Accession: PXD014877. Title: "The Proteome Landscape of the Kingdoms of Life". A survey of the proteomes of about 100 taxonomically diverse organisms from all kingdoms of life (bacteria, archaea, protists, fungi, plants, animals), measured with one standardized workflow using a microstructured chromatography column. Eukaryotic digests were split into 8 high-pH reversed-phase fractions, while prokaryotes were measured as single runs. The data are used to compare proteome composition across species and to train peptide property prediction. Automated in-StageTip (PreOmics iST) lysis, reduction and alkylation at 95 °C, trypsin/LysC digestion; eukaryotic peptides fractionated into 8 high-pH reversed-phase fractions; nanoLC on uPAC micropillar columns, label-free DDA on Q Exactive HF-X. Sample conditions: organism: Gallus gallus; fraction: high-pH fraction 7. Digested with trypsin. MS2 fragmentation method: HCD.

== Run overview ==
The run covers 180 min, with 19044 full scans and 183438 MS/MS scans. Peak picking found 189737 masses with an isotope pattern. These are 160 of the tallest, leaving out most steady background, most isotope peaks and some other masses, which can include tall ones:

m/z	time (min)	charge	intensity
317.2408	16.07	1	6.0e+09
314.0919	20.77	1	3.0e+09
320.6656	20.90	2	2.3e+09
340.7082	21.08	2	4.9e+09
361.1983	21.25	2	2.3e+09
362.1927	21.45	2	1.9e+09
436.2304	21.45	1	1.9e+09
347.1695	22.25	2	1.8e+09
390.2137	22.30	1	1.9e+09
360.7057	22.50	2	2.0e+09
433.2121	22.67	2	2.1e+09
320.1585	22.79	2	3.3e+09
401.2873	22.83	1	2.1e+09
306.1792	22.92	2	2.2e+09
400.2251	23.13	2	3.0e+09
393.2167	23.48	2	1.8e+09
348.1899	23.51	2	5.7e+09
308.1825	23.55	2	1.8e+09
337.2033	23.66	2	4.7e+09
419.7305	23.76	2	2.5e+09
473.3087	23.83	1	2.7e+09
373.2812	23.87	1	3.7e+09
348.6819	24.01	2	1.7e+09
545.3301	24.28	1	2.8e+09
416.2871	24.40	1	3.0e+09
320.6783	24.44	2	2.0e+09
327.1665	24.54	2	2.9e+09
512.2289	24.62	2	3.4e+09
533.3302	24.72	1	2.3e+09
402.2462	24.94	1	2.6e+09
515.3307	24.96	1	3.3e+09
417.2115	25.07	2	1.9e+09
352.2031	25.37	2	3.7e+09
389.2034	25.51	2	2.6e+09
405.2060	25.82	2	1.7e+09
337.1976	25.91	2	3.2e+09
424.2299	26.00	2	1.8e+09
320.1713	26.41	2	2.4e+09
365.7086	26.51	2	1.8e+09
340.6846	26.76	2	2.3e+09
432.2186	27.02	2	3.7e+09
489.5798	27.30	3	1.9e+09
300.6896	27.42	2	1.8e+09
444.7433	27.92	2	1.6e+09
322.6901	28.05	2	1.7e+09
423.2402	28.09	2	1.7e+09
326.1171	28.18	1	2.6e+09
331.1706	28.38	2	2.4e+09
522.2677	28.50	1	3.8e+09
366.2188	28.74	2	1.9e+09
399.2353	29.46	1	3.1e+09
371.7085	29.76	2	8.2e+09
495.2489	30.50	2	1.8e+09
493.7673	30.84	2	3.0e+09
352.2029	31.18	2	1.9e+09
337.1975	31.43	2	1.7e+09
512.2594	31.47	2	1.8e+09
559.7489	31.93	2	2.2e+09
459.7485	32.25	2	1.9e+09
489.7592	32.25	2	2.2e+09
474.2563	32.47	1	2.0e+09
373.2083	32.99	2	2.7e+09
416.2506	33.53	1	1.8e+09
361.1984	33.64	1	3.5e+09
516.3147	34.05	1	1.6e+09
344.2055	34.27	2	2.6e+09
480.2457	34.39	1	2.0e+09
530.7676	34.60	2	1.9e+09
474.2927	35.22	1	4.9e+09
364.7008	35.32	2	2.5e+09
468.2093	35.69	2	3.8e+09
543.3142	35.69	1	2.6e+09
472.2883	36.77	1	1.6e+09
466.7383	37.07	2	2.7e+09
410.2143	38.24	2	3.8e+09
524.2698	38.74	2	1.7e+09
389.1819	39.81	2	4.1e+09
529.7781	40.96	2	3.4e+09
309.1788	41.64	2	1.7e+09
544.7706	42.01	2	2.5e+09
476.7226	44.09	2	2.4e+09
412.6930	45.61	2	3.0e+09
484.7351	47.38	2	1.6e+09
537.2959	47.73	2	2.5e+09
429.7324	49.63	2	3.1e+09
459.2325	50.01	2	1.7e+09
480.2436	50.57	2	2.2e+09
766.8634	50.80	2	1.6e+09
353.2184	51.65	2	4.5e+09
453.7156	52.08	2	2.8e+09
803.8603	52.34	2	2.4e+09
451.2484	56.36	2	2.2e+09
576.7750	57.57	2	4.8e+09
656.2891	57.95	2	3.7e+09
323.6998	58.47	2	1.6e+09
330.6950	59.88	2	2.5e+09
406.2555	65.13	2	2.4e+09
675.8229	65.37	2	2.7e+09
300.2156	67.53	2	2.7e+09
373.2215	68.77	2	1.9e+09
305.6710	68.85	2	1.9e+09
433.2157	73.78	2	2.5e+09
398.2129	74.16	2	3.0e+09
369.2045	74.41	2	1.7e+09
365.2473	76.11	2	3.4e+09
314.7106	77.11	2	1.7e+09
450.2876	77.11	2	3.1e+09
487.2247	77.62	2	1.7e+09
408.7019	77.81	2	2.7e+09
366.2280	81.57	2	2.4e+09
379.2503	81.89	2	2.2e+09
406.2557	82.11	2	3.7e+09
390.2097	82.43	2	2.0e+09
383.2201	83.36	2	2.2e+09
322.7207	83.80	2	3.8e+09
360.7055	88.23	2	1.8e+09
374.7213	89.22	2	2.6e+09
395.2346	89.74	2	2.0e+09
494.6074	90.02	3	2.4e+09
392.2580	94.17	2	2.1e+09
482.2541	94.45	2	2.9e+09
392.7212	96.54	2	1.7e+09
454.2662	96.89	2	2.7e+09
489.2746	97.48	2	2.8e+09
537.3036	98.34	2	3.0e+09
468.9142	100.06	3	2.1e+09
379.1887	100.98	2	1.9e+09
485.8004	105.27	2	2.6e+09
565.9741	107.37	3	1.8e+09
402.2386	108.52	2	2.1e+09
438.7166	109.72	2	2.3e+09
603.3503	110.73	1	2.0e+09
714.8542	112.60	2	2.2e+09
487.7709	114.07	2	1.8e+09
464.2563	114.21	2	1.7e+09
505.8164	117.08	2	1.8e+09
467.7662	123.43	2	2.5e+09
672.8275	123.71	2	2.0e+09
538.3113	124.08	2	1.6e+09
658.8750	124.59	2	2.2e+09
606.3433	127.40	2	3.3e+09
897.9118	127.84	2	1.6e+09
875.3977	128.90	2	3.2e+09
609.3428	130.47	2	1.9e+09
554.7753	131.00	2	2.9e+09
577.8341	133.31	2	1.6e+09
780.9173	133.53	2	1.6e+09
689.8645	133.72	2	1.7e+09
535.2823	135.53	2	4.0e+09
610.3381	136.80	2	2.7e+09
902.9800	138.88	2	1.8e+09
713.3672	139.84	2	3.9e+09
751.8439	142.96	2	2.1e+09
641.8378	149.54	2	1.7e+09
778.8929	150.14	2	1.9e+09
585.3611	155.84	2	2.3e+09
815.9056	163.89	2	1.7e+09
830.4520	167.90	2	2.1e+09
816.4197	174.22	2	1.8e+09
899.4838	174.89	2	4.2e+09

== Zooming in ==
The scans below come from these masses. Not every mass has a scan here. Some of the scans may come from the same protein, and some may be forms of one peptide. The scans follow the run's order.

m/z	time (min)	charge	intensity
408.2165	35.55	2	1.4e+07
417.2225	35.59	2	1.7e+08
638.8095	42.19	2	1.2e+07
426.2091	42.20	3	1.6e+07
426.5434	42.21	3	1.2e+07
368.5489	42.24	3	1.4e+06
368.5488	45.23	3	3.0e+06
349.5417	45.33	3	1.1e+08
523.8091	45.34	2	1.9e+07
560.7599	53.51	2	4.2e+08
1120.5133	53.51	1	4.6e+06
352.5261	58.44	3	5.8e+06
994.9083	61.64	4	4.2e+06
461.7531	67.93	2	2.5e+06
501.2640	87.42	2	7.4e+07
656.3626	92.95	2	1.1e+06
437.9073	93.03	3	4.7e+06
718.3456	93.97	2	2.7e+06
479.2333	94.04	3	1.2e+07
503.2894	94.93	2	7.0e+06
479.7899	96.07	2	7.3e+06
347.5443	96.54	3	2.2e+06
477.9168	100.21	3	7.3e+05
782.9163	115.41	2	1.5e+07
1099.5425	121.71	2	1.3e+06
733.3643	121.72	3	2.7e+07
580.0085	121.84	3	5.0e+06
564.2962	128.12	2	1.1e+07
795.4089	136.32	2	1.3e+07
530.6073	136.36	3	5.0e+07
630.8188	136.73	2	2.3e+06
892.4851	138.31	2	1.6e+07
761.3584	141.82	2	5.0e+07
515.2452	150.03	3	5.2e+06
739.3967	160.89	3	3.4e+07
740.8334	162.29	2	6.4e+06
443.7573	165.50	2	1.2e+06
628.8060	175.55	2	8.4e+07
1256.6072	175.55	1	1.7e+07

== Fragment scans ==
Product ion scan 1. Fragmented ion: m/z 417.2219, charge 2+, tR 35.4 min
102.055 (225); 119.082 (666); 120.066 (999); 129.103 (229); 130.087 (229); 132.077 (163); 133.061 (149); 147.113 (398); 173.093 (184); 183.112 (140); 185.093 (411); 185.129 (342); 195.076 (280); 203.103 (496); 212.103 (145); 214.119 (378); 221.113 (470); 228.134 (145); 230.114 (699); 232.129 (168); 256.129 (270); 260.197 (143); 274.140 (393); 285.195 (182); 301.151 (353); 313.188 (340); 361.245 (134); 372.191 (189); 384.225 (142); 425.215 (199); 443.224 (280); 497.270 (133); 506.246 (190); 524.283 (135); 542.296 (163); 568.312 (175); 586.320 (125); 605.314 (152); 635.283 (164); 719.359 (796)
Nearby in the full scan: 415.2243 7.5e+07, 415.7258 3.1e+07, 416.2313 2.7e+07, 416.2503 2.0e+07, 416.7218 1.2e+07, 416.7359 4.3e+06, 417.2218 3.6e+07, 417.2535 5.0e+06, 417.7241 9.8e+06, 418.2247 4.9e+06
Ions assigned:
- 120.066: y1+ +T
- 221.113: y2+ +T
- 230.114: b2+ +TQ
- 301.151: b3+ +A
- 372.191: b4+ +A
- 443.224: b5+ +A
- 542.296: b6+ +V
- 102.055: y1-H2O+
- 203.103: y2-H2O+
- 274.140: y3-H2O+
- 586.320: y7-H2O+
- 212.103: b2-H2O+
- 425.215: b5-H2O+
- 524.283: b6-H2O+
- 173.093: internal AT
- 214.119: internal AAA
- 313.188: internal AAAV
Best match: TQAAAVATT
Reliability: 0.99
From: Small ribosomal subunit protein uS5 (RPS2, A0A8V0Z985)

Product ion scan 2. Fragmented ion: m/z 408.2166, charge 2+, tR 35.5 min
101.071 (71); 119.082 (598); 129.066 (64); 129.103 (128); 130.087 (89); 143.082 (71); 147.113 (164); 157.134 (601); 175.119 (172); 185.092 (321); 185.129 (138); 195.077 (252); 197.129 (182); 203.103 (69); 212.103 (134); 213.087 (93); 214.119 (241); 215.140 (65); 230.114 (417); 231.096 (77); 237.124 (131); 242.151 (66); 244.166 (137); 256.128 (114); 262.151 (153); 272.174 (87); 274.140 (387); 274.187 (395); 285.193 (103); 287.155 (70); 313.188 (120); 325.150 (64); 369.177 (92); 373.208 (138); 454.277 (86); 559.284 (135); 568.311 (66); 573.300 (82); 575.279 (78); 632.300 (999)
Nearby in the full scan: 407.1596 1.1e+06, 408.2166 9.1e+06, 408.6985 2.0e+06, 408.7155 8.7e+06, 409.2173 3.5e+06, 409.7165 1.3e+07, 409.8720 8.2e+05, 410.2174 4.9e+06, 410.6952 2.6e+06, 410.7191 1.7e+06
Ions assigned:
- 203.103: y2+ +TT(-h2o)
- 274.140: y3+ +A
- 373.208: y4+ +V
- 230.114: b2+ +TQ
- 185.092: y2-H2O+
- 256.128: y3-H2O+
- 568.311: y7-H2O+
- 212.103: b2-H2O+
- 213.087: b2-NH3+
- 214.119: internal AAA
- 242.151: internal AAV
- 313.188: internal AAAV
- 101.071: imm(Q)
Best match: TQAAAVATT(-h2o)
Reliability: 0.45
Runners-up: TQAAAVAT(-h2o)T - 0.45
The doubt is over which residue is modified.
From: Small ribosomal subunit protein uS5 (RPS2, A0A8V0Z985)

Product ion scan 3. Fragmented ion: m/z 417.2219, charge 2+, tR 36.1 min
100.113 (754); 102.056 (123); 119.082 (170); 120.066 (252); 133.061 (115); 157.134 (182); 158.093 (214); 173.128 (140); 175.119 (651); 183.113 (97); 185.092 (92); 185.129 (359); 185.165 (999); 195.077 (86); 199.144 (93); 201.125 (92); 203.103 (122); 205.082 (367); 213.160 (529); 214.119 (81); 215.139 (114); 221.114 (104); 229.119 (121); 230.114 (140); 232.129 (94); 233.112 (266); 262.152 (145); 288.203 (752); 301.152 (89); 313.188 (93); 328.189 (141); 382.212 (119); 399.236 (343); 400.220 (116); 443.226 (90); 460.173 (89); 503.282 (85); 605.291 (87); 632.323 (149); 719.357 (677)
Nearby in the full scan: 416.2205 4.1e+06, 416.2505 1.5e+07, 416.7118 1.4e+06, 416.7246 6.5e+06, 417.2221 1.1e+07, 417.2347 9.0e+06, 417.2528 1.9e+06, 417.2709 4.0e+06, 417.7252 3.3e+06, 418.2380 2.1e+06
The same precursor as scan 1. Shared peaks include that scan's b2+, b3+, b5+, y1+ and y2+.
Ions assigned:
- 120.066: y1+ +T
- 221.114: y2+ +T
- 230.114: b2+ +TQ
- 301.152: b3+ +A
- 443.226: b5+ +AA
- 102.056: y1-H2O+
- 203.103: y2-H2O+
Best match: TQAAAVATT
Reliability: 0.80
From: Small ribosomal subunit protein uS5 (RPS2, A0A8V0Z985), if the peptide is right

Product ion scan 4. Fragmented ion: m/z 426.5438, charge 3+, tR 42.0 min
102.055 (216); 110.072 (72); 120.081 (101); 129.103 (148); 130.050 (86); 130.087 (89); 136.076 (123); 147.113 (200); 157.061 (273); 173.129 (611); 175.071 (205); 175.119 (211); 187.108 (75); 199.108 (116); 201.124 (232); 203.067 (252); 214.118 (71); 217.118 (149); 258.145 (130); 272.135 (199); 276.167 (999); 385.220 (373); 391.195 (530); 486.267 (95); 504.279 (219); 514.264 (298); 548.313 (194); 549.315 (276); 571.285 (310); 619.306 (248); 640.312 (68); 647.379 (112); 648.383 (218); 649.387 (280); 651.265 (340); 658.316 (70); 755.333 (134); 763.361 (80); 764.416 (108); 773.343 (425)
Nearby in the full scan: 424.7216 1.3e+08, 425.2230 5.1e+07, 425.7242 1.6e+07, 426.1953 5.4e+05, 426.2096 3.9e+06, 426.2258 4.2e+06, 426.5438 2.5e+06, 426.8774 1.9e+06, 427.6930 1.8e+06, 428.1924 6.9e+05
Ions assigned:
- 175.119: y1+ +R
- 276.167: y2+ +T
- 391.195: y3+ +D
- 504.279: y4+ +I
- 619.306: y5+ +D
- 763.361: y7+ +GS
- 272.135: b2+ +RD
- 385.220: b3+ +L
- 514.264: b4+ +E
- 571.285: b5+ +G
- 658.316: b6+ +S
- 773.343: b7+ +D
- 486.267: y4-H2O+
- 640.312: b6-H2O+
- 755.333: b7-H2O+
- 175.071: internal SD-CO
- 203.067: internal SD
- 102.055: imm(E)
Best match: RDLEGSDIDTR at M+1
Reliability: 0.99
From: Exportin-2 (CSE1L, A0A8V0ZVB3) (or a close relative)

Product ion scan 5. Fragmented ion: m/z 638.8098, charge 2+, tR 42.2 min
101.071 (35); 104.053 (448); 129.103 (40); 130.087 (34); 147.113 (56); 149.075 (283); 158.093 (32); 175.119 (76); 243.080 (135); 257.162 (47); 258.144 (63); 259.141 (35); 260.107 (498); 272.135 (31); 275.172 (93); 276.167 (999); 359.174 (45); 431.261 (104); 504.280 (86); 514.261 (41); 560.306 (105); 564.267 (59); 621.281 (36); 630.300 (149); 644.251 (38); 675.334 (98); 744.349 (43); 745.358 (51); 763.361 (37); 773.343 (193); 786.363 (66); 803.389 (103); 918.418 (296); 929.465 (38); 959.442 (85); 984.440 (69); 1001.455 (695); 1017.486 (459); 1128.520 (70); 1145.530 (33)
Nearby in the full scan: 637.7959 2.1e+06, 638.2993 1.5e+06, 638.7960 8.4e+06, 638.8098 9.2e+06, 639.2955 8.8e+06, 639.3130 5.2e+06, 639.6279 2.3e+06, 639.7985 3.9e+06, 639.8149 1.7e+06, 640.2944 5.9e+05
Ions assigned:
- 175.119: y1+ +R
- 276.167: y2+ +T
- 504.280: y4+ +ID
- 763.361: y7+ +GSD
- 272.135: b2+ +RD
- 514.261: b4+ +LE
- 773.343: b7+ +GSD
- 1001.455: b9+ +ID
- 158.093: y1-NH3+
- 259.141: y2-NH3+
- 630.300: prec-NH3++
Best match: RDLEGSDIDTR
Reliability: 0.90
Runners-up: RDIEGSDIDTR - 0.10
The I/L forms fit the peaks equally well.
From: Exportin-2 (CSE1L, A0A8V0ZVB3) (or a close relative)
Likely also present: MQVDQDEGVQK, 2+, precursor 638.80. Ions: y1+ 147.113, b2+ 260.107, y2+ 275.172, b3+ 359.174, y4+ 431.261, y5+ 560.306, y6+ 675.334, y7+ 803.389, y8+ 918.418, y9+ 1017.486

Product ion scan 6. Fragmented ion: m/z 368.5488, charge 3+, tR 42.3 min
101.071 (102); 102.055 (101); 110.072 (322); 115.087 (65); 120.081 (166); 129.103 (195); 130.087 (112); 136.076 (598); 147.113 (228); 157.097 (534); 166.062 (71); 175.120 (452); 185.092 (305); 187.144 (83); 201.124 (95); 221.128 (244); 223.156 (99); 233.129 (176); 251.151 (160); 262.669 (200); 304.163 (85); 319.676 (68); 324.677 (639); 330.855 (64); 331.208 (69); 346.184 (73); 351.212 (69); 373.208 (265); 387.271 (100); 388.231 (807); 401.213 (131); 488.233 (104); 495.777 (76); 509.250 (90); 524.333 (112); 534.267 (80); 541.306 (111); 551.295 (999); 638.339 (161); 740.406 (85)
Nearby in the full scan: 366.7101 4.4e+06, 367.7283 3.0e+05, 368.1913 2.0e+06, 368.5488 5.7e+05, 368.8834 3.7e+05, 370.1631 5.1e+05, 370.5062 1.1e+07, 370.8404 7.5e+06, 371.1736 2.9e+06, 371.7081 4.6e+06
Ions assigned:
- 147.113: y1+ +K
- 541.306: y4+ +SLH(cam)
- 740.406: y6+ +AQ
- 495.777: y8++ +HL
- 330.855: y8+++
- 251.151: b2+ +IH
- 129.103: y1-H2O+
- 130.087: y1-NH3+
- 223.156: a2+
- 101.071: imm(Q)
- 110.072: imm(H)
Best match: IHLAQSLH(cam)K
Reliability: 0.40
From: Exportin-2 (CSE1L, A0A8V0ZVB3), if the peptide is right

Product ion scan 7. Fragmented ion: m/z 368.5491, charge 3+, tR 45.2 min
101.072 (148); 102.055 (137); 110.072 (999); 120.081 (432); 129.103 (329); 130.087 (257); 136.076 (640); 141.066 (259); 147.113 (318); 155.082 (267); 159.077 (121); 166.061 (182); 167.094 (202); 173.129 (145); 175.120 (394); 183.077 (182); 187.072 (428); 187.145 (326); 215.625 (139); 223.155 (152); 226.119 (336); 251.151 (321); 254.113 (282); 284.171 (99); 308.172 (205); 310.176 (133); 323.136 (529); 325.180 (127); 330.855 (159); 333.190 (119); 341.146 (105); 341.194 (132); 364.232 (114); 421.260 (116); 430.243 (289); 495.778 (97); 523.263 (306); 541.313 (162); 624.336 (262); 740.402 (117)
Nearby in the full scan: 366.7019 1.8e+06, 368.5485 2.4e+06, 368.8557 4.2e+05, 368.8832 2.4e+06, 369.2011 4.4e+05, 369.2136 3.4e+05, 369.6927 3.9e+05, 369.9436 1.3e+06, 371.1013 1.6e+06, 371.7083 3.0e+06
Ions assigned:
- 147.113: y1+ +K
- 341.194: y2+ +H(cam)
- 541.313: y4+ +SL
- 740.402: y6+ +AQ
- 495.778: y8++ +HL
- 330.855: y8+++
- 251.151: b2+ +IH
- 364.232: b3+ +L
- 129.103: y1-H2O+
- 130.087: y1-NH3+
- 223.155: a2+
- 523.263: internal QSLH(cam)
- 101.072: imm(Q)
- 110.072: imm(H)
Best match: IHLAQSLH(cam)K
Reliability: 0.70
From: Exportin-2 (CSE1L, A0A8V0ZVB3), if the peptide is right

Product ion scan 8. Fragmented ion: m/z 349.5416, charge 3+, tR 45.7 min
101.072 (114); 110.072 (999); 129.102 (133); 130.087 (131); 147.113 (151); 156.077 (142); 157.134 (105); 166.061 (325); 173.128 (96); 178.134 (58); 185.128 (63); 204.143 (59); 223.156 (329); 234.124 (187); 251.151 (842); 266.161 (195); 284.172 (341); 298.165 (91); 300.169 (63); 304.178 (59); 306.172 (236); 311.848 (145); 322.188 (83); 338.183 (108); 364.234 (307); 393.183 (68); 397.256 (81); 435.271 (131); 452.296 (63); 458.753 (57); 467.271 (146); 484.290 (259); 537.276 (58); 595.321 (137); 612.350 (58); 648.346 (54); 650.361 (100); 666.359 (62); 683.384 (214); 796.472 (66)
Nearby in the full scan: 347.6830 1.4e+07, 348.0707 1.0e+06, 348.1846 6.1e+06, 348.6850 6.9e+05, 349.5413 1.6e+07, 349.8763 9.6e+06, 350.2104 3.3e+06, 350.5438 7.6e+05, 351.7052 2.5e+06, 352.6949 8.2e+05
Ions assigned:
- 147.113: y1+ +K
- 284.172: y2+ +H
- 397.256: y3+ +L
- 484.290: y4+ +S
- 612.350: y5+ +Q
- 683.384: y6+ +A
- 796.472: y7+ +L
- 467.271: y8++ +H
- 311.848: y8+++
- 251.151: b2+ +IH
- 364.234: b3+ +L
- 435.271: b4+ +A
- 650.361: b6+ +QS
- 129.102: y1-H2O+
- 130.087: y1-NH3+
- 266.161: y2-H2O+
- 595.321: y5-NH3+
- 298.165: y5-NH3++
- 666.359: y6-NH3+
- 458.753: y8-NH3++
- 223.156: a2+
- 157.134: internal LA-CO
- 185.128: internal LA
- 322.188: internal HLA
- 338.183: internal SLH
- 101.072: imm(Q)
- 110.072: imm(H)
Best match: IHLAQSLHK
Reliability: 0.99
From: Exportin-2 (CSE1L, A0A8V0ZVB3)

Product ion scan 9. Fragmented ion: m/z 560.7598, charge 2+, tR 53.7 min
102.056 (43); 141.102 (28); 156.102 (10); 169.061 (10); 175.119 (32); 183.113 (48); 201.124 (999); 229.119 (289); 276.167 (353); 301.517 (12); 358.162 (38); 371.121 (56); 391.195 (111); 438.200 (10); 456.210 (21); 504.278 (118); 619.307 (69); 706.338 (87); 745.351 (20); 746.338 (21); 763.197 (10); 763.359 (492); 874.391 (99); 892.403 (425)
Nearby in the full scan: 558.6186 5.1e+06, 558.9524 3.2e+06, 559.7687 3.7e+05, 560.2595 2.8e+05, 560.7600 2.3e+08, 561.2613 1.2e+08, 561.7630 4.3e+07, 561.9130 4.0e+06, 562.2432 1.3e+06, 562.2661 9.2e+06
Compared with scan 5, the neutral mass is about 156.10 Da lighter. The peaks in common include scan 5's y1+, y2+, y4+ and y7+. Shifted by that mass: that scan's b4+ to 358.162 (b3+ here).
Ions assigned:
- 175.119: y1+ +R
- 276.167: y2+ +T
- 391.195: y3+ +D
- 504.278: y4+ +I
- 619.307: y5+ +D
- 706.338: y6+ +S
- 763.359: y7+ +G
- 892.403: y8+ +E
- 229.119: b2+ +DL
- 358.162: b3+ +E
- 745.351: y7-H2O+
- 746.338: y7-NH3+
- 874.391: y8-H2O+
- 201.124: a2+
- 102.056: imm(E)
Best match: DLEGSDIDTR
Reliability: 0.90
Runners-up: DIEGSDIDTR - 0.10
The I/L forms fit the peaks equally well.
From: Exportin-2 (CSE1L, A0A8V0ZVB3) (or a close relative)

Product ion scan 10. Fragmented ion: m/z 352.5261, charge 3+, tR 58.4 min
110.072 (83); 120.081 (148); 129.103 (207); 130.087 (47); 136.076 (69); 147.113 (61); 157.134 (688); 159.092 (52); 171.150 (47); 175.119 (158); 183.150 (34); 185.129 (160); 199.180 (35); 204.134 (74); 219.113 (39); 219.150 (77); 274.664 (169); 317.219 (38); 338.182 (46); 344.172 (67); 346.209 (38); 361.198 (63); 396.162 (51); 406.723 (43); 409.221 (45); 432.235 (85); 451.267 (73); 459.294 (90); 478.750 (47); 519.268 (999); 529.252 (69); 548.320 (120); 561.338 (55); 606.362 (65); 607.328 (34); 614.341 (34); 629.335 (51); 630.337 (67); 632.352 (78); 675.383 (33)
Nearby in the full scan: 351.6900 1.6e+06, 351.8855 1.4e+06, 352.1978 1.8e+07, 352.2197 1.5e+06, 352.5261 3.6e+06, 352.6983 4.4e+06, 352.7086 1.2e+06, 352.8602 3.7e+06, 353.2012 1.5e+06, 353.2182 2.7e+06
Ions assigned:
- 147.113: y1+ +K
- 204.134: y2+ +G
- 317.219: y3+ +L
- 561.338: y5+ +PF
- 675.383: y6+ +N
- 406.723: y7++ +H
- 478.750: y9++ +SG
- 129.103: y1-H2O+
- 130.087: y1-NH3+
- 110.072: imm(H)
- 120.081: imm(F)
Best match: VSGHNPFLGK
Reliability: 0.90
From: DOP1 leucine zipper like protein B (DOP1B, A0A8V0YPW6)

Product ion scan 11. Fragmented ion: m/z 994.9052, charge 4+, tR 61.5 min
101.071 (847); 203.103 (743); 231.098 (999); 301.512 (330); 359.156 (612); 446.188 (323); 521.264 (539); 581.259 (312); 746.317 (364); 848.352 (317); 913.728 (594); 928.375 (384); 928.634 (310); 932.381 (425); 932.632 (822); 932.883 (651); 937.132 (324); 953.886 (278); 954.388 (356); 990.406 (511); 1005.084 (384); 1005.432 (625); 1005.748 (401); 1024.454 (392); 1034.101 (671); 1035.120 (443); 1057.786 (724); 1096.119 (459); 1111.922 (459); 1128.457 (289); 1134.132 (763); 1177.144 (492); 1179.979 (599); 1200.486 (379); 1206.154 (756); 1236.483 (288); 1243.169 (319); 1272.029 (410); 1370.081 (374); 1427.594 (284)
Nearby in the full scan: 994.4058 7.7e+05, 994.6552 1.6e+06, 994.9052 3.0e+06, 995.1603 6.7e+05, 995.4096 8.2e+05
Ions assigned:
- 521.264: y5+
- 1024.454: y10+
- 581.259: y11++ +H
- 746.317: y14++ +NSE
- 953.886: y18++
- 1179.979: y22++
- 1272.029: y24++ +AL
- 848.352: y24+++
- 1370.081: y26++ +PV
- 913.728: y26+++
- 1427.594: y27++ +N(deam)
- 937.132: y35++++
- 231.098: b2+ +TE
- 359.156: b3+ +Q
- 446.188: b4+ +S
- 203.103: a2+
- 990.406: prec-NH3++++
- 101.071: imm(Q)
- 954.388: y18++ M+1
Best match: TEQSENDASC(cam)N(deam)PVALHEADGDQDNSEHTESADTSTGR at M+1
Reliability: 0.60
Runners-up: TEQSEN(deam)DASC(cam)NPVALHEADGDQDNSEHTESADTSTGR at M+1 - 0.20; TEQSENDASC(cam)NPVALHEADGDQDNSEHTESADTSTGR at M+2 - 0.05
Either deamidation, or the instrument picked a heavier isotope.
From: DOP1 leucine zipper like protein B (DOP1B, A0A8V0YPW6)

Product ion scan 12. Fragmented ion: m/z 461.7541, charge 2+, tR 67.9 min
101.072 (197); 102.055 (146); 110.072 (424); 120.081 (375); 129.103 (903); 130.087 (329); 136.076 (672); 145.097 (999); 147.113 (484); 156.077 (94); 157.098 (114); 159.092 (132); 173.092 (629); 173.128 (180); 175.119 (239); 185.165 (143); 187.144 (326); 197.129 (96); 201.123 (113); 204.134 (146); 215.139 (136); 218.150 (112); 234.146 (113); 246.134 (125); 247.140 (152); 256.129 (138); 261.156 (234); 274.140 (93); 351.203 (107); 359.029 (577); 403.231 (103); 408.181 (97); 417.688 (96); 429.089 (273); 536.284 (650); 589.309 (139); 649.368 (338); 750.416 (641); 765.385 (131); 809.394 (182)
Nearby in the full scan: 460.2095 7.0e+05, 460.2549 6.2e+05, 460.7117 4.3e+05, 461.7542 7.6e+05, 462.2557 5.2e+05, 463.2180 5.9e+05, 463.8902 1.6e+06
Ions assigned:
- 147.113: y1+ +K
- 218.150: y2+ +A
- 536.284: y5+ +GNF
- 649.368: y6+ +L
- 750.416: y7+ +T
- 173.092: b2+ +TA
- 274.140: b3+ +T
- 129.103: y1-H2O+
- 130.087: y1-NH3+
- 201.123: y2-NH3+
- 256.129: b3-H2O+
- 145.097: a2+
- 187.144: internal TL-CO
- 197.129: internal TL-H2O
- 215.139: internal TL
- 120.081: imm(F)
Best match: TATLGNFAK
Reliability: 0.99
From: Small ribosomal subunit protein uS5 (RPS2, A0A8V0Z985) (or a close relative)

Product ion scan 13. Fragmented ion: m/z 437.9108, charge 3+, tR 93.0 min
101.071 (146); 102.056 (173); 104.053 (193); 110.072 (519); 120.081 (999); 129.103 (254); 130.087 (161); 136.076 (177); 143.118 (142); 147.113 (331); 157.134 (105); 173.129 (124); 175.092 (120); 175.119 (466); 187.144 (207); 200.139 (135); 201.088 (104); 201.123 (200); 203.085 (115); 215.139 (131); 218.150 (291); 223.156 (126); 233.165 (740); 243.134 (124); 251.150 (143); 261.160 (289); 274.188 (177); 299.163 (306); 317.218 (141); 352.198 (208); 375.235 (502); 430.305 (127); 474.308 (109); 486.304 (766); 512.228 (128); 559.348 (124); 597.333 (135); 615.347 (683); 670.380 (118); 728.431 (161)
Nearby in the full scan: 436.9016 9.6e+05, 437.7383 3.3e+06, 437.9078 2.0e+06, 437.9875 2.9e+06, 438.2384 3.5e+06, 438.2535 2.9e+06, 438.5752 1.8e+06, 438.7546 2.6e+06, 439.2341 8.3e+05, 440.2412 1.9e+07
Ions assigned:
- 147.113: y1+ +K
- 218.150: y2+ +A
- 317.218: y3+ +V
- 430.305: y4+ +L
- 559.348: y5+ +E
- 215.139: b2+ +TL
- 352.198: b3+ +H
- 512.228: b4+ +C(cam)
- 129.103: y1-H2O+
- 130.087: y1-NH3+
- 200.139: y2-H2O+
- 201.123: y2-NH3+
- 670.380: y6-NH3+
- 187.144: a2+
- 101.071: imm(Q)
- 102.056: imm(E)
- 110.072: imm(H)
Best match: TLHC(cam)IQELVAK
Reliability: 0.90
From: DOP1 leucine zipper like protein B (DOP1B, A0A8V0YPW6)

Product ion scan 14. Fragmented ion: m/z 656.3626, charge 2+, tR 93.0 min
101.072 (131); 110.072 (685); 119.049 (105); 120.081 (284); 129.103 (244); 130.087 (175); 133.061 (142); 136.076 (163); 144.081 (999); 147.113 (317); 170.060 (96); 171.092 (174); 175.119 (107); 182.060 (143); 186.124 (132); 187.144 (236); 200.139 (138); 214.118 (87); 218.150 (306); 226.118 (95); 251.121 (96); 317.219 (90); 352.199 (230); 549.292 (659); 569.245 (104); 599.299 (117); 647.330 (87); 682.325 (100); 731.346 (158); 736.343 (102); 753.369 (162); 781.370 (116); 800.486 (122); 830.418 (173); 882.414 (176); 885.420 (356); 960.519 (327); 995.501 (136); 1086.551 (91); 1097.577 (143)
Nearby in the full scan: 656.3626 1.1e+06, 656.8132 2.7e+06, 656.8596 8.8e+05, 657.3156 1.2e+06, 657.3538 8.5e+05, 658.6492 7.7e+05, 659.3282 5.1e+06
Same neutral mass as scan 13, in a different charge state and at about the same time. Shared peaks include that scan's b3+, y1+, y2+ and y3+.
Ions assigned:
- 147.113: y1+ +K
- 218.150: y2+ +A
- 317.219: y3+ +V
- 800.486: y7+
- 960.519: y8+ +C(cam)
- 1097.577: y9+ +H
- 549.292: y9++
- 352.199: b3+ +TLH
- 753.369: b6+ +C(cam)IQ
- 882.414: b7+ +E
- 995.501: b8+ +L
- 129.103: y1-H2O+
- 130.087: y1-NH3+
- 200.139: y2-H2O+
- 736.343: b6-NH3+
- 187.144: a2+
- 101.072: imm(Q)
- 110.072: imm(H)
Best match: TLHC(cam)IQELVAK
Reliability: 0.90
From: DOP1 leucine zipper like protein B (DOP1B, A0A8V0YPW6)

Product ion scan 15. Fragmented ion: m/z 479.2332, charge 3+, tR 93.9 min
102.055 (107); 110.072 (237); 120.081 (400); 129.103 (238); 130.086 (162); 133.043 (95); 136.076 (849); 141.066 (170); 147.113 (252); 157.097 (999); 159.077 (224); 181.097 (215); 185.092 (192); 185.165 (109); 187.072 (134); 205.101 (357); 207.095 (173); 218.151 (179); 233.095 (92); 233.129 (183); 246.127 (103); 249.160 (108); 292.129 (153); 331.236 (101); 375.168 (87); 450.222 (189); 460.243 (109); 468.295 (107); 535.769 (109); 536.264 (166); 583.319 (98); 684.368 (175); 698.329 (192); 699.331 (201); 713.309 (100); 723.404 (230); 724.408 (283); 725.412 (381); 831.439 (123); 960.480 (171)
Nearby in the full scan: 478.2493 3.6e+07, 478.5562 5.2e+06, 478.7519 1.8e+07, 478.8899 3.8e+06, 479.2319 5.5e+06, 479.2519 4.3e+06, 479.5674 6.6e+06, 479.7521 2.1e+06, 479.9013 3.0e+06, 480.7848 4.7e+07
Ions assigned:
- 147.113: y1+ +K
- 218.151: y2+ +A
- 331.236: y3+ +L
- 468.295: y4+ +H
- 583.319: y5+ +D
- 684.368: y6+ +T
- 831.439: y7+ +F
- 960.480: y8+ +E
- 450.222: y11+++ +PYQ
- 185.092: b2+ +SP
- 129.103: y1-H2O+
- 130.086: y1-NH3+
- 535.769: y9-H2O++
- 536.264: y9-NH3++
- 157.097: a2+
- 292.129: internal YQ
- 102.055: imm(E)
- 110.072: imm(H)
- 120.081: imm(F)
- 136.076: imm(Y)
Best match: SPYQEFTDHLAK
Reliability: 0.99
From: Small ribosomal subunit protein uS5 (RPS2, A0A8V0Z985)

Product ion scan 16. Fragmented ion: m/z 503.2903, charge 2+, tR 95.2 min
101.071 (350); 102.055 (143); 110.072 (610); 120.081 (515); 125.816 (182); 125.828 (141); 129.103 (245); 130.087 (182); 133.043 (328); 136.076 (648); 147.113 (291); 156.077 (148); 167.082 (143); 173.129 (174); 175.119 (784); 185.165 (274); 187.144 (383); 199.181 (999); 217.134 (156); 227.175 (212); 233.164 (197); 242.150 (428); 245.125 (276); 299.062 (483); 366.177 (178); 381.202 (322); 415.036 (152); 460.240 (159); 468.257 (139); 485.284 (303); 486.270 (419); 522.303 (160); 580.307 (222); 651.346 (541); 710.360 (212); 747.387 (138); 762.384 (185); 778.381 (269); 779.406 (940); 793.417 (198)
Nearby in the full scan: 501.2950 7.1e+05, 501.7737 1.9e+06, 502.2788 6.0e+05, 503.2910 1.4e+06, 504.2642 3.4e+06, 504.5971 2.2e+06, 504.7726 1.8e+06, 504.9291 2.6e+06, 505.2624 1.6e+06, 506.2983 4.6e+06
Ions assigned:
- 175.119: y1+ +R
- 580.307: y4+ +YLE
- 651.346: y5+ +A
- 779.406: y6+ +Q
- 227.175: b2+ +LL
- 762.384: y6-NH3+
- 381.202: y6-H2O++
- 199.181: a2+
- 101.071: imm(Q)
- 102.055: imm(E)
- 136.076: imm(Y)
Best match: LLQAYLER
Reliability: 0.98
From: Exportin-2 (CSE1L, A0A8V0ZVB3)

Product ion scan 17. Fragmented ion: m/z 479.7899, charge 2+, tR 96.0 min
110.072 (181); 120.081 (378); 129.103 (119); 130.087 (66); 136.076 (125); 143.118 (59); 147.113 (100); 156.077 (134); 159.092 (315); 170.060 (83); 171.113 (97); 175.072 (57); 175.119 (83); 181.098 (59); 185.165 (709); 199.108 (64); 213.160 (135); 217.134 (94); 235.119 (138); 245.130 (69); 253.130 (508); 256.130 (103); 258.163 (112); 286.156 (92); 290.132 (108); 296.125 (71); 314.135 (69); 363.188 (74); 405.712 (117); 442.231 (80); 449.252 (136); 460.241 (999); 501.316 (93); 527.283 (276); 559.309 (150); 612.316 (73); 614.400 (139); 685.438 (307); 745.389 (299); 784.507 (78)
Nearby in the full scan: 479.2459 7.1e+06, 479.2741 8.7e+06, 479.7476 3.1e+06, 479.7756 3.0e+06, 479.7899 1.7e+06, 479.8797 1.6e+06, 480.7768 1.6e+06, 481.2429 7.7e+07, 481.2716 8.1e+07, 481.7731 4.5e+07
Ions assigned:
- 175.119: y1+ +R
- 501.316: y4+ +NLV
- 614.400: y5+ +L
- 685.438: y6+ +A
- 784.507: y7+ +V
- 175.072: b2+ +SS
- 256.130: b3-H2O+
Best match: SSVALNLVR
Reliability: 0.90
From: DOP1 leucine zipper like protein B (DOP1B, A0A8V0YPW6)

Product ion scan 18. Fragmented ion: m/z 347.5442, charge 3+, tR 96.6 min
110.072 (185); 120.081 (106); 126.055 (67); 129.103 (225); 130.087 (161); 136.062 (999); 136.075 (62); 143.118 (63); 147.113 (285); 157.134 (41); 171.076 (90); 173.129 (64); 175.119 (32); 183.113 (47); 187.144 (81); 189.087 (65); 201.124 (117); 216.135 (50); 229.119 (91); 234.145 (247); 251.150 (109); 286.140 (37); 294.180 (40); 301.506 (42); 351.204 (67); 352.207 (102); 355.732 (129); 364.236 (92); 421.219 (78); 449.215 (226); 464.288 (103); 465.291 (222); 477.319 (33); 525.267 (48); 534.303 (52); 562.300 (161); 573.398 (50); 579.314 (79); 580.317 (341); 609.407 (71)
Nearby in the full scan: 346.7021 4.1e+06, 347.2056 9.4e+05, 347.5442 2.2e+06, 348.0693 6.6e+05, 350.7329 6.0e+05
Ions assigned:
- 147.113: y1+ +K
- 234.145: y2+ +S
- 573.398: y5+ +LLL
- 355.732: y6++ +H
- 129.103: y1-H2O+
- 130.087: y1-NH3+
- 216.135: y2-H2O+
- 449.215: b4-H2O+
- 562.300: b5-H2O+
- 189.087: a2+
- 364.236: internal IHL
- 477.319: internal IHLL
- 110.072: imm(H)
Best match: ESIHLLLSK at M+1
Reliability: 0.85

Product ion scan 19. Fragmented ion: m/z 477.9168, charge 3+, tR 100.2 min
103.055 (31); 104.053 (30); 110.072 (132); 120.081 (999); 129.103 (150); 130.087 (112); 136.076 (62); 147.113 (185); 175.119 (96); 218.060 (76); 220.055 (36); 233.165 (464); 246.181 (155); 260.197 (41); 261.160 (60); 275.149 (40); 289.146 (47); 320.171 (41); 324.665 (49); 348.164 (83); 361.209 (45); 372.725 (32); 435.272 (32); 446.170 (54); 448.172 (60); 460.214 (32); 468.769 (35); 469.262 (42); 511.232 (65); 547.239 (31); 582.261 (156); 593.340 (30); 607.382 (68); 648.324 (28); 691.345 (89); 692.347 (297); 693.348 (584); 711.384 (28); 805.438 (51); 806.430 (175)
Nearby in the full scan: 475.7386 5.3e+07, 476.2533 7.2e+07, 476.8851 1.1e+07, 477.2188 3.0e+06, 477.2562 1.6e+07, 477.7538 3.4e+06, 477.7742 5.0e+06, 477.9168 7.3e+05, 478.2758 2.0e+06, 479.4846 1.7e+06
Ions assigned:
- 175.119: y1+ +R
- 469.262: y3+ +FF
- 711.384: y5+ +EL
- 289.146: b5++
- 648.324: b6+ +A
- 324.665: b6++
- 110.072: imm(H)
- 120.081: imm(F)
Best match: HRDPAAAELFFR at M+2
Reliability: 0.50
From: Nicotinate phosphoribosyltransferase (NAPRT, A0A8V0Y6N9), if the peptide is right

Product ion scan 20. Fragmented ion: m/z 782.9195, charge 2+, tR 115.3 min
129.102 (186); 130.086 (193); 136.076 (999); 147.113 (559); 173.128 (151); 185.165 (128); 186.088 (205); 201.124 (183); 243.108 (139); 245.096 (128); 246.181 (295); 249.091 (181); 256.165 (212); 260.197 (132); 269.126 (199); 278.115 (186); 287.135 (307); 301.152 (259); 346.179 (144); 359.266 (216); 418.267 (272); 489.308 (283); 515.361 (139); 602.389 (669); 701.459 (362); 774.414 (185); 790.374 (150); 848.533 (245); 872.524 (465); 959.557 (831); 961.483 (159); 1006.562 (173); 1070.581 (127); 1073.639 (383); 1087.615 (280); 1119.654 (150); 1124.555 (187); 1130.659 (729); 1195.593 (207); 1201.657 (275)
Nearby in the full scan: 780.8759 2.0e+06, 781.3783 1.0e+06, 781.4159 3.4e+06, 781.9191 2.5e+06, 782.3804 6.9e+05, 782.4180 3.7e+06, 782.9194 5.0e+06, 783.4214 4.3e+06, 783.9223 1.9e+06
Ions assigned:
- 147.113: y1+ +K
- 260.197: y2+ +I
- 418.267: y4+ +SA
- 489.308: y5+ +A
- 602.389: y6+ +L
- 701.459: y7+ +V
- 872.524: y9+ +GN
- 959.557: y10+ +S
- 1087.615: y11+ +Q
- 1201.657: y12+ +N
- 201.124: b2+ +LS
- 129.102: y1-H2O+
- 130.086: y1-NH3+
- 1070.581: y11-NH3+
- 346.179: b3-H2O+
- 173.128: a2+
- 774.414: prec-NH3++
- 243.108: internal NQ
- 278.115: internal YN
- 136.076: imm(Y)
Best match: LSYNQSGNVLASAIK
Reliability: 0.99
From: DOP1 leucine zipper like protein B (DOP1B, A0A8V0YPW6)

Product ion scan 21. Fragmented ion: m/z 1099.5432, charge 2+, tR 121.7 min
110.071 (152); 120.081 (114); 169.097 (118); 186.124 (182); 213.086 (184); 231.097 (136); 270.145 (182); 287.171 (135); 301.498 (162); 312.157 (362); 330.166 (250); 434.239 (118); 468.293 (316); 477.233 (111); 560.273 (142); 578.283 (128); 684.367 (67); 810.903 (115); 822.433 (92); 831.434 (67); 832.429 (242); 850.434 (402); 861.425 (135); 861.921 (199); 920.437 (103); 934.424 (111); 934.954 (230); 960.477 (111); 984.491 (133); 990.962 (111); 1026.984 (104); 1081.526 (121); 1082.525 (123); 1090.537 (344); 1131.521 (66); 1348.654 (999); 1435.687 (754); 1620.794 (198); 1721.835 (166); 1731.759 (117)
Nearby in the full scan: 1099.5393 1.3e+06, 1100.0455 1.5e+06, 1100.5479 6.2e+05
Compared with scan 15, the neutral mass is about 762.39 Da heavier. Recurring here: that scan's y4+, y6+, y7+ and y8+.
Ions assigned:
- 468.293: y4+
- 684.367: y6+ +TD
- 831.434: y7+ +F
- 960.477: y8+ +E
- 1348.654: y11+ +PYQ
- 1435.687: y12+ +S
- 1620.794: y13+ +K(cam)
- 810.903: y13++
- 1721.835: y14+ +T
- 861.425: y14++
- 934.954: y15++ +F
- 984.491: y16++ +V
- 231.097: b2+ +ET
- 330.166: b3+ +V
- 477.233: b4+ +F
- 578.283: b5+ +T
- 850.434: b7+ +K(cam)S
- 934.424: b15++
- 990.962: b16++ +L
- 213.086: b2-H2O+
- 312.157: b3-H2O+
- 560.273: b5-H2O+
- 832.429: b7-H2O+
- 822.433: a7+
- 1090.537: prec-H2O++
- 287.171: internal TK(cam)
- 434.239: internal FTK(cam)
- 110.071: imm(H)
- 120.081: imm(F)
- 861.921: y14++ M+1
Best match: ETVFTK(cam)SPYQEFTDHLAK
Reliability: 0.90
From: Small ribosomal subunit protein uS5 (RPS2, A0A8V0Z985)

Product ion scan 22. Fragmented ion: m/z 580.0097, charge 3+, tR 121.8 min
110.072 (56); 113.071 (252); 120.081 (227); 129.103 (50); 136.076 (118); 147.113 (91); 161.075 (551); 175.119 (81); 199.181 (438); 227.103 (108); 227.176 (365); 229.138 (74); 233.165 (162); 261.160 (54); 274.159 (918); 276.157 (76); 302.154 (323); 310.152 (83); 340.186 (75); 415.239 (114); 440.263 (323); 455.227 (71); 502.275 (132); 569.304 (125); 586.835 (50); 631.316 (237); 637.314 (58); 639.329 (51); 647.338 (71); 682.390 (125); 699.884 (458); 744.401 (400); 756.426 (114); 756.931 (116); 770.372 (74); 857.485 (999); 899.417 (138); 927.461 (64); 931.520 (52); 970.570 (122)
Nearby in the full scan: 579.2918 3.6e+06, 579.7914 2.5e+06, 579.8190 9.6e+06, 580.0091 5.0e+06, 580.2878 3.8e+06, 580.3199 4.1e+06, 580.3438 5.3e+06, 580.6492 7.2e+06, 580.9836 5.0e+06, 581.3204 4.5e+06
Ions assigned:
- 147.113: y1+ +K
- 276.157: y2+ +E
- 647.338: y6+
- 931.520: y8+ +K(cam)V
- 586.835: y10++ +IQ
- 699.884: y12++ +PE
- 756.426: y13++ +I
- 227.176: b2+ +II
- 129.103: y1-H2O+
- 199.181: a2+
- 340.186: internal IPE
- 756.931: y13++ M+1
Best match: IIIPEIQK(cam)VSGQVEK
Reliability: 0.70
From: Exportin-2 (CSE1L, A0A8V0ZVB3), if the peptide is right

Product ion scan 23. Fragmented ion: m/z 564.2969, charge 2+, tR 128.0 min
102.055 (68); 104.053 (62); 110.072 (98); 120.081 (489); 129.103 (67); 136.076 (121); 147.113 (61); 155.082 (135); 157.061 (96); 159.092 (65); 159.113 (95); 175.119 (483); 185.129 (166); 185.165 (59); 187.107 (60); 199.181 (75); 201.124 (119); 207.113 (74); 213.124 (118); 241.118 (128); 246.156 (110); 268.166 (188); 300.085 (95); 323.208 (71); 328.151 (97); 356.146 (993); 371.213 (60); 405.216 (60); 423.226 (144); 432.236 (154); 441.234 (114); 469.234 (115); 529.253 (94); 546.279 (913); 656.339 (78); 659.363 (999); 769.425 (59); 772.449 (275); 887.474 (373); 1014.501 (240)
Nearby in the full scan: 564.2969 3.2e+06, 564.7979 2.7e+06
Ions assigned: none made
Best match: unknown

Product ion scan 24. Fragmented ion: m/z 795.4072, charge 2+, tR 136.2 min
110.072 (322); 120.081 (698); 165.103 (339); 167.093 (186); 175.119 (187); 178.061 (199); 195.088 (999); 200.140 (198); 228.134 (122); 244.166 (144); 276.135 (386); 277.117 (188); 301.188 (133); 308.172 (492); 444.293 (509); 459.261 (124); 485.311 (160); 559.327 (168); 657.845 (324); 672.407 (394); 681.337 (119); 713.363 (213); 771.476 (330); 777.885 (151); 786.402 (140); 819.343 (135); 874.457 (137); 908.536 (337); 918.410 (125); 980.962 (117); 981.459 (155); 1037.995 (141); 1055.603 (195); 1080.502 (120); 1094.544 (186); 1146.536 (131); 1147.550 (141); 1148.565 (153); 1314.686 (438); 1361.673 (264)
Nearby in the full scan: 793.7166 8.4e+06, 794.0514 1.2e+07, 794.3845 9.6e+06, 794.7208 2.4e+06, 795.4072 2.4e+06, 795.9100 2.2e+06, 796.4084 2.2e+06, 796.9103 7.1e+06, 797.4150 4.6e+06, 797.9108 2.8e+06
Ions assigned:
- 175.119: y1+ +R
- 444.293: y4+ +GVL
- 559.327: y5+ +N(deam)
- 672.407: y6+ +I
- 771.476: y7+ +V
- 908.536: y8+ +H
- 1055.603: y9+ +F
- 1314.686: y12+ +SGD
- 657.845: y12++
- 276.135: b2+ +FQ
- 819.343: b7+
- 918.410: b8+ +V
- 1146.536: b10+ +IN(deam)
- 713.363: y13-NH3++
- 786.402: prec-H2O++
- 110.072: imm(H)
- 120.081: imm(F)
Best match: FQSGDFHVIN(deam)GVLR
Reliability: 0.99
From: Exportin-2 (CSE1L, A0A8V0ZVB3)

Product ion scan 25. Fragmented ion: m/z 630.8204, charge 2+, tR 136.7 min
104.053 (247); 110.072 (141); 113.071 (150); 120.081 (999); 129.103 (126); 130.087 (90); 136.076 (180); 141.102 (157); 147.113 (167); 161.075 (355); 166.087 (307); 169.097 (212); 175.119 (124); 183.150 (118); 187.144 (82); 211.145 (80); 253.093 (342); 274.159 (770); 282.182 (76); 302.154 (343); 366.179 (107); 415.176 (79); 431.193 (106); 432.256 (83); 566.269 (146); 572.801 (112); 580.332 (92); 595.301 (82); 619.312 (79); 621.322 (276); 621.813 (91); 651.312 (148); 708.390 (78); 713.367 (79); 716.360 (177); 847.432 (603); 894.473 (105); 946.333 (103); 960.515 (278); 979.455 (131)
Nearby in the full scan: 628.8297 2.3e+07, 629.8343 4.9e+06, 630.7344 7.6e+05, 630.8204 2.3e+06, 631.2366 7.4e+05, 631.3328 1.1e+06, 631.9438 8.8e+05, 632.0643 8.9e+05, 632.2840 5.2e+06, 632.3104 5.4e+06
Ions assigned: none made
Best match: not identified

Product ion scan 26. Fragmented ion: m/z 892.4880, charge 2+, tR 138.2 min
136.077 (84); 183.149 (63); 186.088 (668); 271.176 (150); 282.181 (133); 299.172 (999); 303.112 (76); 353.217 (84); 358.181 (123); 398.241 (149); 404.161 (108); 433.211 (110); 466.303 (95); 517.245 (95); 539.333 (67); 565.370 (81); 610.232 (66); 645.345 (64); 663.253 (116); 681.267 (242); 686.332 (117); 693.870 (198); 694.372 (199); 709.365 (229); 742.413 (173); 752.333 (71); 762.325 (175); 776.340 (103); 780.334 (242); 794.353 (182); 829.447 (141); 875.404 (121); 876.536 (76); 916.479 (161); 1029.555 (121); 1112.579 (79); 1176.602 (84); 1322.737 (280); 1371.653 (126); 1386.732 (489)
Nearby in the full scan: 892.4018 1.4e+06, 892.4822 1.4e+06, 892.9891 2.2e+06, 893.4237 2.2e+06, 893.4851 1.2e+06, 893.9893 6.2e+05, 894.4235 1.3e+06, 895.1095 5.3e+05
Ions assigned:
- 742.413: y6+
- 829.447: y7+ +S
- 916.479: y8+ +S
- 1029.555: y9+ +L
- 1176.602: y10+ +M(ox)
- 1386.732: y12+ +PL
- 693.870: y12++
- 186.088: b2+ +AN
- 299.172: b3+ +I
- 398.241: b4+ +V
- 1322.737: y12-CH4SO+
- 271.176: a3+
- 358.181: internal PLM(ox)
- 694.372: y12++ M+1
Best match: ANIVPLM(ox)LSSPEQIQK
Reliability: 0.99
From: Exportin-2 (CSE1L, A0A8V0ZVB3)

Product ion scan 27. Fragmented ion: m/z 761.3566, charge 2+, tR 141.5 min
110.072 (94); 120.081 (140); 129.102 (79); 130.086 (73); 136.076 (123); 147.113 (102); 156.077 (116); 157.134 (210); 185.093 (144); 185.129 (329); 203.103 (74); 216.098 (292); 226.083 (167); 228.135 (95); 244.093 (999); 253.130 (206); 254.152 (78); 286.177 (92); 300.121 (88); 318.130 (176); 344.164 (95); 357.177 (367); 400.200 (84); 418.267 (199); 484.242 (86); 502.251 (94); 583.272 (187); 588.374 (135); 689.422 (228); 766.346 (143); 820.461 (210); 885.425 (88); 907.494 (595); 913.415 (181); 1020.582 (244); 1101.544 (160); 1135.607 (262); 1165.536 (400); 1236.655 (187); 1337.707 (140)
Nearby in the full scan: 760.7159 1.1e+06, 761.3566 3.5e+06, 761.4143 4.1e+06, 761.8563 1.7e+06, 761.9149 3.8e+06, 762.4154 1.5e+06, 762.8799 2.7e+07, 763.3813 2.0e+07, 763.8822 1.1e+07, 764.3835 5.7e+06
Ions assigned:
- 156.077: y1+ +H
- 253.130: y2+ +P
- 400.200: y3+ +F
- 1165.536: y10+
- 583.272: y10++
- 244.093: b2+ +NE
- 357.177: b3+ +I
- 1101.544: y10-CH4SO+
- 226.083: b2-H2O+
- 216.098: a2+
- 157.134: internal AL-CO
- 185.093: internal PS
- 185.129: internal AL
- 110.072: imm(H)
- 120.081: imm(F)
- 136.076: imm(Y)
Best match: NEIPSSYM(ox)ALFPH
Reliability: 0.80
From: Exportin-2 (CSE1L, A0A8V0ZVB3), if the peptide is right

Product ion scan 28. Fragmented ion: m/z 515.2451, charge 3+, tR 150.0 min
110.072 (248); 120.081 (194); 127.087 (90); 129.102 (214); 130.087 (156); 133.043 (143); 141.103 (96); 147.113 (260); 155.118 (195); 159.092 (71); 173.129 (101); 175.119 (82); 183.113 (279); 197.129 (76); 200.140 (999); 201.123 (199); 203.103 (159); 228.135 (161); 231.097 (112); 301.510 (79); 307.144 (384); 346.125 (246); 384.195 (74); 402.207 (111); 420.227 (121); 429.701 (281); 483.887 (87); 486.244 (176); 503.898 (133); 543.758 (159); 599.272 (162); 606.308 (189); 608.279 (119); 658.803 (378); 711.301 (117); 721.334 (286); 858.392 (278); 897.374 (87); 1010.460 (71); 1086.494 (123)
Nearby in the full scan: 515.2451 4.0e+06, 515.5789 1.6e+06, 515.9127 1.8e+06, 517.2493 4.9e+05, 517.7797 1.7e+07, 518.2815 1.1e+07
Ions assigned:
- 147.113: y1+ +K
- 307.144: y2+ +C(cam)
- 420.227: y3+ +L
- 606.308: y4+ +W
- 721.334: y5+ +D
- 858.392: y6+ +H
- 429.701: y6++
- 486.244: y7++ +I
- 1086.494: y8+ +D
- 543.758: y8++
- 608.279: y9++ +E
- 658.803: y10++ +T
- 228.135: b2+ +NL
- 129.102: y1-H2O+
- 130.087: y1-NH3+
- 599.272: y9-H2O++
- 200.140: a2+
- 203.103: internal TE-CO
- 231.097: internal TE
- 346.125: internal TED
- 110.072: imm(H)
- 133.043: imm(C(cam))
- 159.092: imm(W)
Best match: NLTEDIHDWLC(cam)K
Reliability: 0.99
From: DOP1 leucine zipper like protein B (DOP1B, A0A8V0YPW6)

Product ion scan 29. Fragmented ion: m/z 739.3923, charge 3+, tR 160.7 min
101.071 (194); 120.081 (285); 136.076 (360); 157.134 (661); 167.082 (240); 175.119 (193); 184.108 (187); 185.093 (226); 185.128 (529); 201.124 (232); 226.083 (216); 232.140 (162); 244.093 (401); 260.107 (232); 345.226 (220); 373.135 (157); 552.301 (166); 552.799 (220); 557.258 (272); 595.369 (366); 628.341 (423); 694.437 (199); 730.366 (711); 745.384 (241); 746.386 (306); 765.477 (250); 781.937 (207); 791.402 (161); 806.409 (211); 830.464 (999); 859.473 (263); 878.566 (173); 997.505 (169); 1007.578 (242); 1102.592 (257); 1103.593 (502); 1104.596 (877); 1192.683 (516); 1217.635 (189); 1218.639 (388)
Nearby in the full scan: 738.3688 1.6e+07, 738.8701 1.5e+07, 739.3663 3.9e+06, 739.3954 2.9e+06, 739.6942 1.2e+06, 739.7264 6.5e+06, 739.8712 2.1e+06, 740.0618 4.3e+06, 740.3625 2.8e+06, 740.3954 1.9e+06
Ions assigned:
- 175.119: y1+ +R
- 232.140: y2+ +G
- 345.226: y3+ +L
- 595.369: y5+ +HI
- 694.437: y6+ +V
- 765.477: y7+ +A
- 878.566: y8+ +L
- 1192.683: y11+ +GQE
- 781.937: y15++
- 830.464: y16++ +P
- 185.128: b2+ +AL
- 557.258: b5+ +ENE
- 157.134: a2+
- 373.135: internal ENE
- 101.071: imm(Q)
Best match: ALENEPSPSVGQELAVHILGR
Reliability: 0.99
From: Nicotinate phosphoribosyltransferase (NAPRT, A0A8V0Y6N9)

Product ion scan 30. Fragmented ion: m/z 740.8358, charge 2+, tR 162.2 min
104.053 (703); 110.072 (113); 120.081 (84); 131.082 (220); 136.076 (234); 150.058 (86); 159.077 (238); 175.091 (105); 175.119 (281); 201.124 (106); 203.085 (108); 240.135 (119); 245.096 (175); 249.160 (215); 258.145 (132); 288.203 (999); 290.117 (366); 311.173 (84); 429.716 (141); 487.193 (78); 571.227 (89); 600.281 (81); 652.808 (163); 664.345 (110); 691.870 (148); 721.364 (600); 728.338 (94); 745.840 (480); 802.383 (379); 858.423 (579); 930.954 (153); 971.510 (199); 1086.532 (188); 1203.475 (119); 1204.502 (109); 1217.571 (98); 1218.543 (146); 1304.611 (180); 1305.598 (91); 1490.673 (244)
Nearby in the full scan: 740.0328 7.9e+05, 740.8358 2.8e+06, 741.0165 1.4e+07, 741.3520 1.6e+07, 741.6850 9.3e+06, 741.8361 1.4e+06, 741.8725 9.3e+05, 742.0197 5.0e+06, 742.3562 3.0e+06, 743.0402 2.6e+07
Ions assigned:
- 150.058: y1+ +M
- 1204.502: y11+
- 728.338: b7+
- 1218.543: b11+
- 249.160: a2+
- 104.053: imm(M)
- 110.072: imm(H)
- 120.081: imm(F)
- 136.076: imm(Y)
Best match: LYDAAGHPFMDLM
Reliability: 0.55
From: Nicotinate phosphoribosyltransferase (NAPRT, A0A8V0Y6N9), if the peptide is right

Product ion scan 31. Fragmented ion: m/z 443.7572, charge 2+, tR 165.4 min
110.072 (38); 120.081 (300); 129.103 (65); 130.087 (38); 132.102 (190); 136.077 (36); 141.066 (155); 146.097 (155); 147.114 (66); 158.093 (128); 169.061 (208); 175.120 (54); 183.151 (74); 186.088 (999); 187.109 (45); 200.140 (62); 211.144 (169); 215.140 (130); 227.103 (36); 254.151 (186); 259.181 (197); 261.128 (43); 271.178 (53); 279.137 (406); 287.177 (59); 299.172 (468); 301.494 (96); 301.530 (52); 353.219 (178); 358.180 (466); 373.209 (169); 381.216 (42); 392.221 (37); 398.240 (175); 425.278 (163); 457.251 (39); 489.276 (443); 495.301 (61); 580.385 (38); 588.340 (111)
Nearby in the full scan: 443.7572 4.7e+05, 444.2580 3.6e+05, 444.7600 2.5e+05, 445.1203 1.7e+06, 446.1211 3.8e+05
Against scan 26, this peptide measures about 897.46 Da lighter. Shared peaks include scan 26's b2+, b3+ and b4+. Moved by the same mass: scan 26's y10+ to 279.137 (y2+ here), y12+ to 489.276 (y4+ here).
Ions assigned:
- 132.102: y1+ +L
- 279.137: y2+ +M(ox)
- 392.221: y3+ +L
- 489.276: y4+ +P
- 588.340: y5+ +V
- 186.088: b2+ +AN
- 299.172: b3+ +I
- 398.240: b4+ +V
- 215.140: y2-CH4SO+
- 261.128: y2-H2O+
- 425.278: y4-CH4SO+
- 169.061: b2-NH3+
- 381.216: b4-NH3+
- 158.093: a2+
- 271.178: a3+
- 183.151: internal PL-CO
- 211.144: internal PL
- 358.180: internal PLM(ox)
- 457.251: internal VPLM(ox)
Best match: ANIVPLM(ox)L
Reliability: 0.99
From: Exportin-2 (CSE1L, A0A8V0ZVB3)

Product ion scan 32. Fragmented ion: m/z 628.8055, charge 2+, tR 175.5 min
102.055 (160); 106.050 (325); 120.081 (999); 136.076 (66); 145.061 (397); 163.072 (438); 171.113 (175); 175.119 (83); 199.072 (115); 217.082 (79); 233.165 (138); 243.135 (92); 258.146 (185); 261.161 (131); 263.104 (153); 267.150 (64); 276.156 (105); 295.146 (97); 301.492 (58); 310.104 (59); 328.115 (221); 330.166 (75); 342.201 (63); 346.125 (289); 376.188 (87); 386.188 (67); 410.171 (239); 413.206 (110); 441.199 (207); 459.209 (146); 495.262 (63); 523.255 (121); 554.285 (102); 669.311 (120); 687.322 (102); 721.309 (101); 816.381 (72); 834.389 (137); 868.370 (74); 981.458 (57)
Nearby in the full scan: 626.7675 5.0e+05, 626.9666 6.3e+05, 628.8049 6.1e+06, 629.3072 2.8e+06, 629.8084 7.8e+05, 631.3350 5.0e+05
Ions assigned:
- 106.050: y1+ +S
- 163.072: y2+ +G
- 276.156: y3+ +L
- 217.082: b2+ +ES
- 346.125: b3+ +E
- 459.209: b4+ +I
- 687.322: b6+ +ID
- 834.389: b7+ +F
- 981.458: b8+ +F
- 145.061: y2-H2O+
- 258.146: y3-H2O+
- 199.072: b2-H2O+
- 328.115: b3-H2O+
- 441.199: b4-H2O+
- 554.285: b5-H2O+
- 669.311: b6-H2O+
- 816.381: b7-H2O+
- 102.055: a1+
- 171.113: internal LG
- 233.165: internal FL-CO
- 243.135: internal EI
- 261.161: internal FL
- 263.104: internal DF
- 267.150: internal FF-CO
- 295.146: internal FF
- 330.166: internal SEI
- 342.201: internal IID
- 376.188: internal IDF
- 410.171: internal DFF
- 523.255: internal IDFF
- 120.081: imm(F)
Best match: ESEIIDFFLGS
Reliability: 0.99
From: Small ribosomal subunit protein uS5 (RPS2, A0A8V0Z985)

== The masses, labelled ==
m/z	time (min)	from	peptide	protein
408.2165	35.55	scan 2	TQAAAVATT(-h2o) (site uncertain)	RPS2
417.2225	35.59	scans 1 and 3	TQAAAVATT	RPS2
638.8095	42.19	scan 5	RDLEGSDIDTR	CSE1L (or a close relative)
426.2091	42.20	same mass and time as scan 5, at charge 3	RDLEGSDIDTR	CSE1L (or a close relative)
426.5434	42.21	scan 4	RDLEGSDIDTR at M+1	CSE1L (or a close relative)
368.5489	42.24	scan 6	IHLAQSLH(cam)K (only a guess)	CSE1L, if the peptide is right
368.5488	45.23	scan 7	IHLAQSLH(cam)K (uncertain)	CSE1L, if the peptide is right
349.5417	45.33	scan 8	IHLAQSLHK	CSE1L
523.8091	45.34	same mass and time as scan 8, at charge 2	IHLAQSLHK	CSE1L
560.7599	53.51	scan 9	DLEGSDIDTR	CSE1L (or a close relative)
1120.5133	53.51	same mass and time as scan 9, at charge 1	DLEGSDIDTR	CSE1L (or a close relative)
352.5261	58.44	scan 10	VSGHNPFLGK	DOP1B
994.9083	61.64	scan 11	TEQSENDASC(cam)N(deam)PVALHEADGDQDNSEHTESADTSTGR at M+1 (uncertain)	DOP1B
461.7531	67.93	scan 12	TATLGNFAK	RPS2 (or a close relative)
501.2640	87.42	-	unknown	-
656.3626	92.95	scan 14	TLHC(cam)IQELVAK	DOP1B
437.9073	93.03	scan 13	TLHC(cam)IQELVAK	DOP1B
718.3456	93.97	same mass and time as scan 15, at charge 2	SPYQEFTDHLAK	RPS2
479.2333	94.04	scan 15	SPYQEFTDHLAK	RPS2
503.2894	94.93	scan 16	LLQAYLER	CSE1L
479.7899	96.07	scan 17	SSVALNLVR	DOP1B
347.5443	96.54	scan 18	ESIHLLLSK at M+1	-
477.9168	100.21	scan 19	HRDPAAAELFFR at M+2 (uncertain)	NAPRT, if the peptide is right
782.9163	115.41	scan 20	LSYNQSGNVLASAIK	DOP1B
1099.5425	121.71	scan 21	ETVFTK(cam)SPYQEFTDHLAK	RPS2
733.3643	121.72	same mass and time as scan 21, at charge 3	ETVFTK(cam)SPYQEFTDHLAK	RPS2
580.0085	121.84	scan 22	IIIPEIQK(cam)VSGQVEK (uncertain)	CSE1L, if the peptide is right
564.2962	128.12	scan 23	unknown	-
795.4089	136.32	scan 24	FQSGDFHVIN(deam)GVLR	CSE1L
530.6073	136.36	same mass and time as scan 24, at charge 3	FQSGDFHVIN(deam)GVLR	CSE1L
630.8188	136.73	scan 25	unknown	-
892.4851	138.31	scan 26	ANIVPLM(ox)LSSPEQIQK	CSE1L
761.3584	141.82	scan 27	NEIPSSYM(ox)ALFPH (uncertain)	CSE1L, if the peptide is right
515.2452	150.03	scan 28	NLTEDIHDWLC(cam)K	DOP1B
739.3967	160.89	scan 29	ALENEPSPSVGQELAVHILGR	NAPRT
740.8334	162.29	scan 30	LYDAAGHPFMDLM (uncertain)	NAPRT, if the peptide is right
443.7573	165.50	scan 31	ANIVPLM(ox)L	CSE1L
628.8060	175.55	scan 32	ESEIIDFFLGS	RPS2
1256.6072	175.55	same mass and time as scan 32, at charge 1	ESEIIDFFLGS	RPS2

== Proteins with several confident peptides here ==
- Scans 1, 2, 12, 15, 21 and 32: 5 peptides of Small ribosomal subunit protein uS5 (RPS2, A0A8V0Z985). These scans cover residues 71-81, 211-219, 239-256 and 266-274 of its 274 residues. 1 of the peptides could also come from a close relative. Scan 3 may belong here too.
- Scans 4, 5, 8, 9, 16, 24, 26 and 31: 7 peptides of Exportin-2 (CSE1L, A0A8V0ZVB3). These scans cover residues 111-126, 155-168, 389-399, 724-731 and 943-951 of its 988 residues. 2 of the peptides could also come from a close relative. Scans 6, 7, 22 and 27 may belong here too.
- Scans 10, 11, 13, 14, 17, 20 and 28: 6 peptides of DOP1 leucine zipper like protein B (DOP1B, A0A8V0YPW6). These scans cover residues 403-417, 624-634, 836-845, 1016-1027, 1074-1110 and 1154-1162 of its 2283 residues.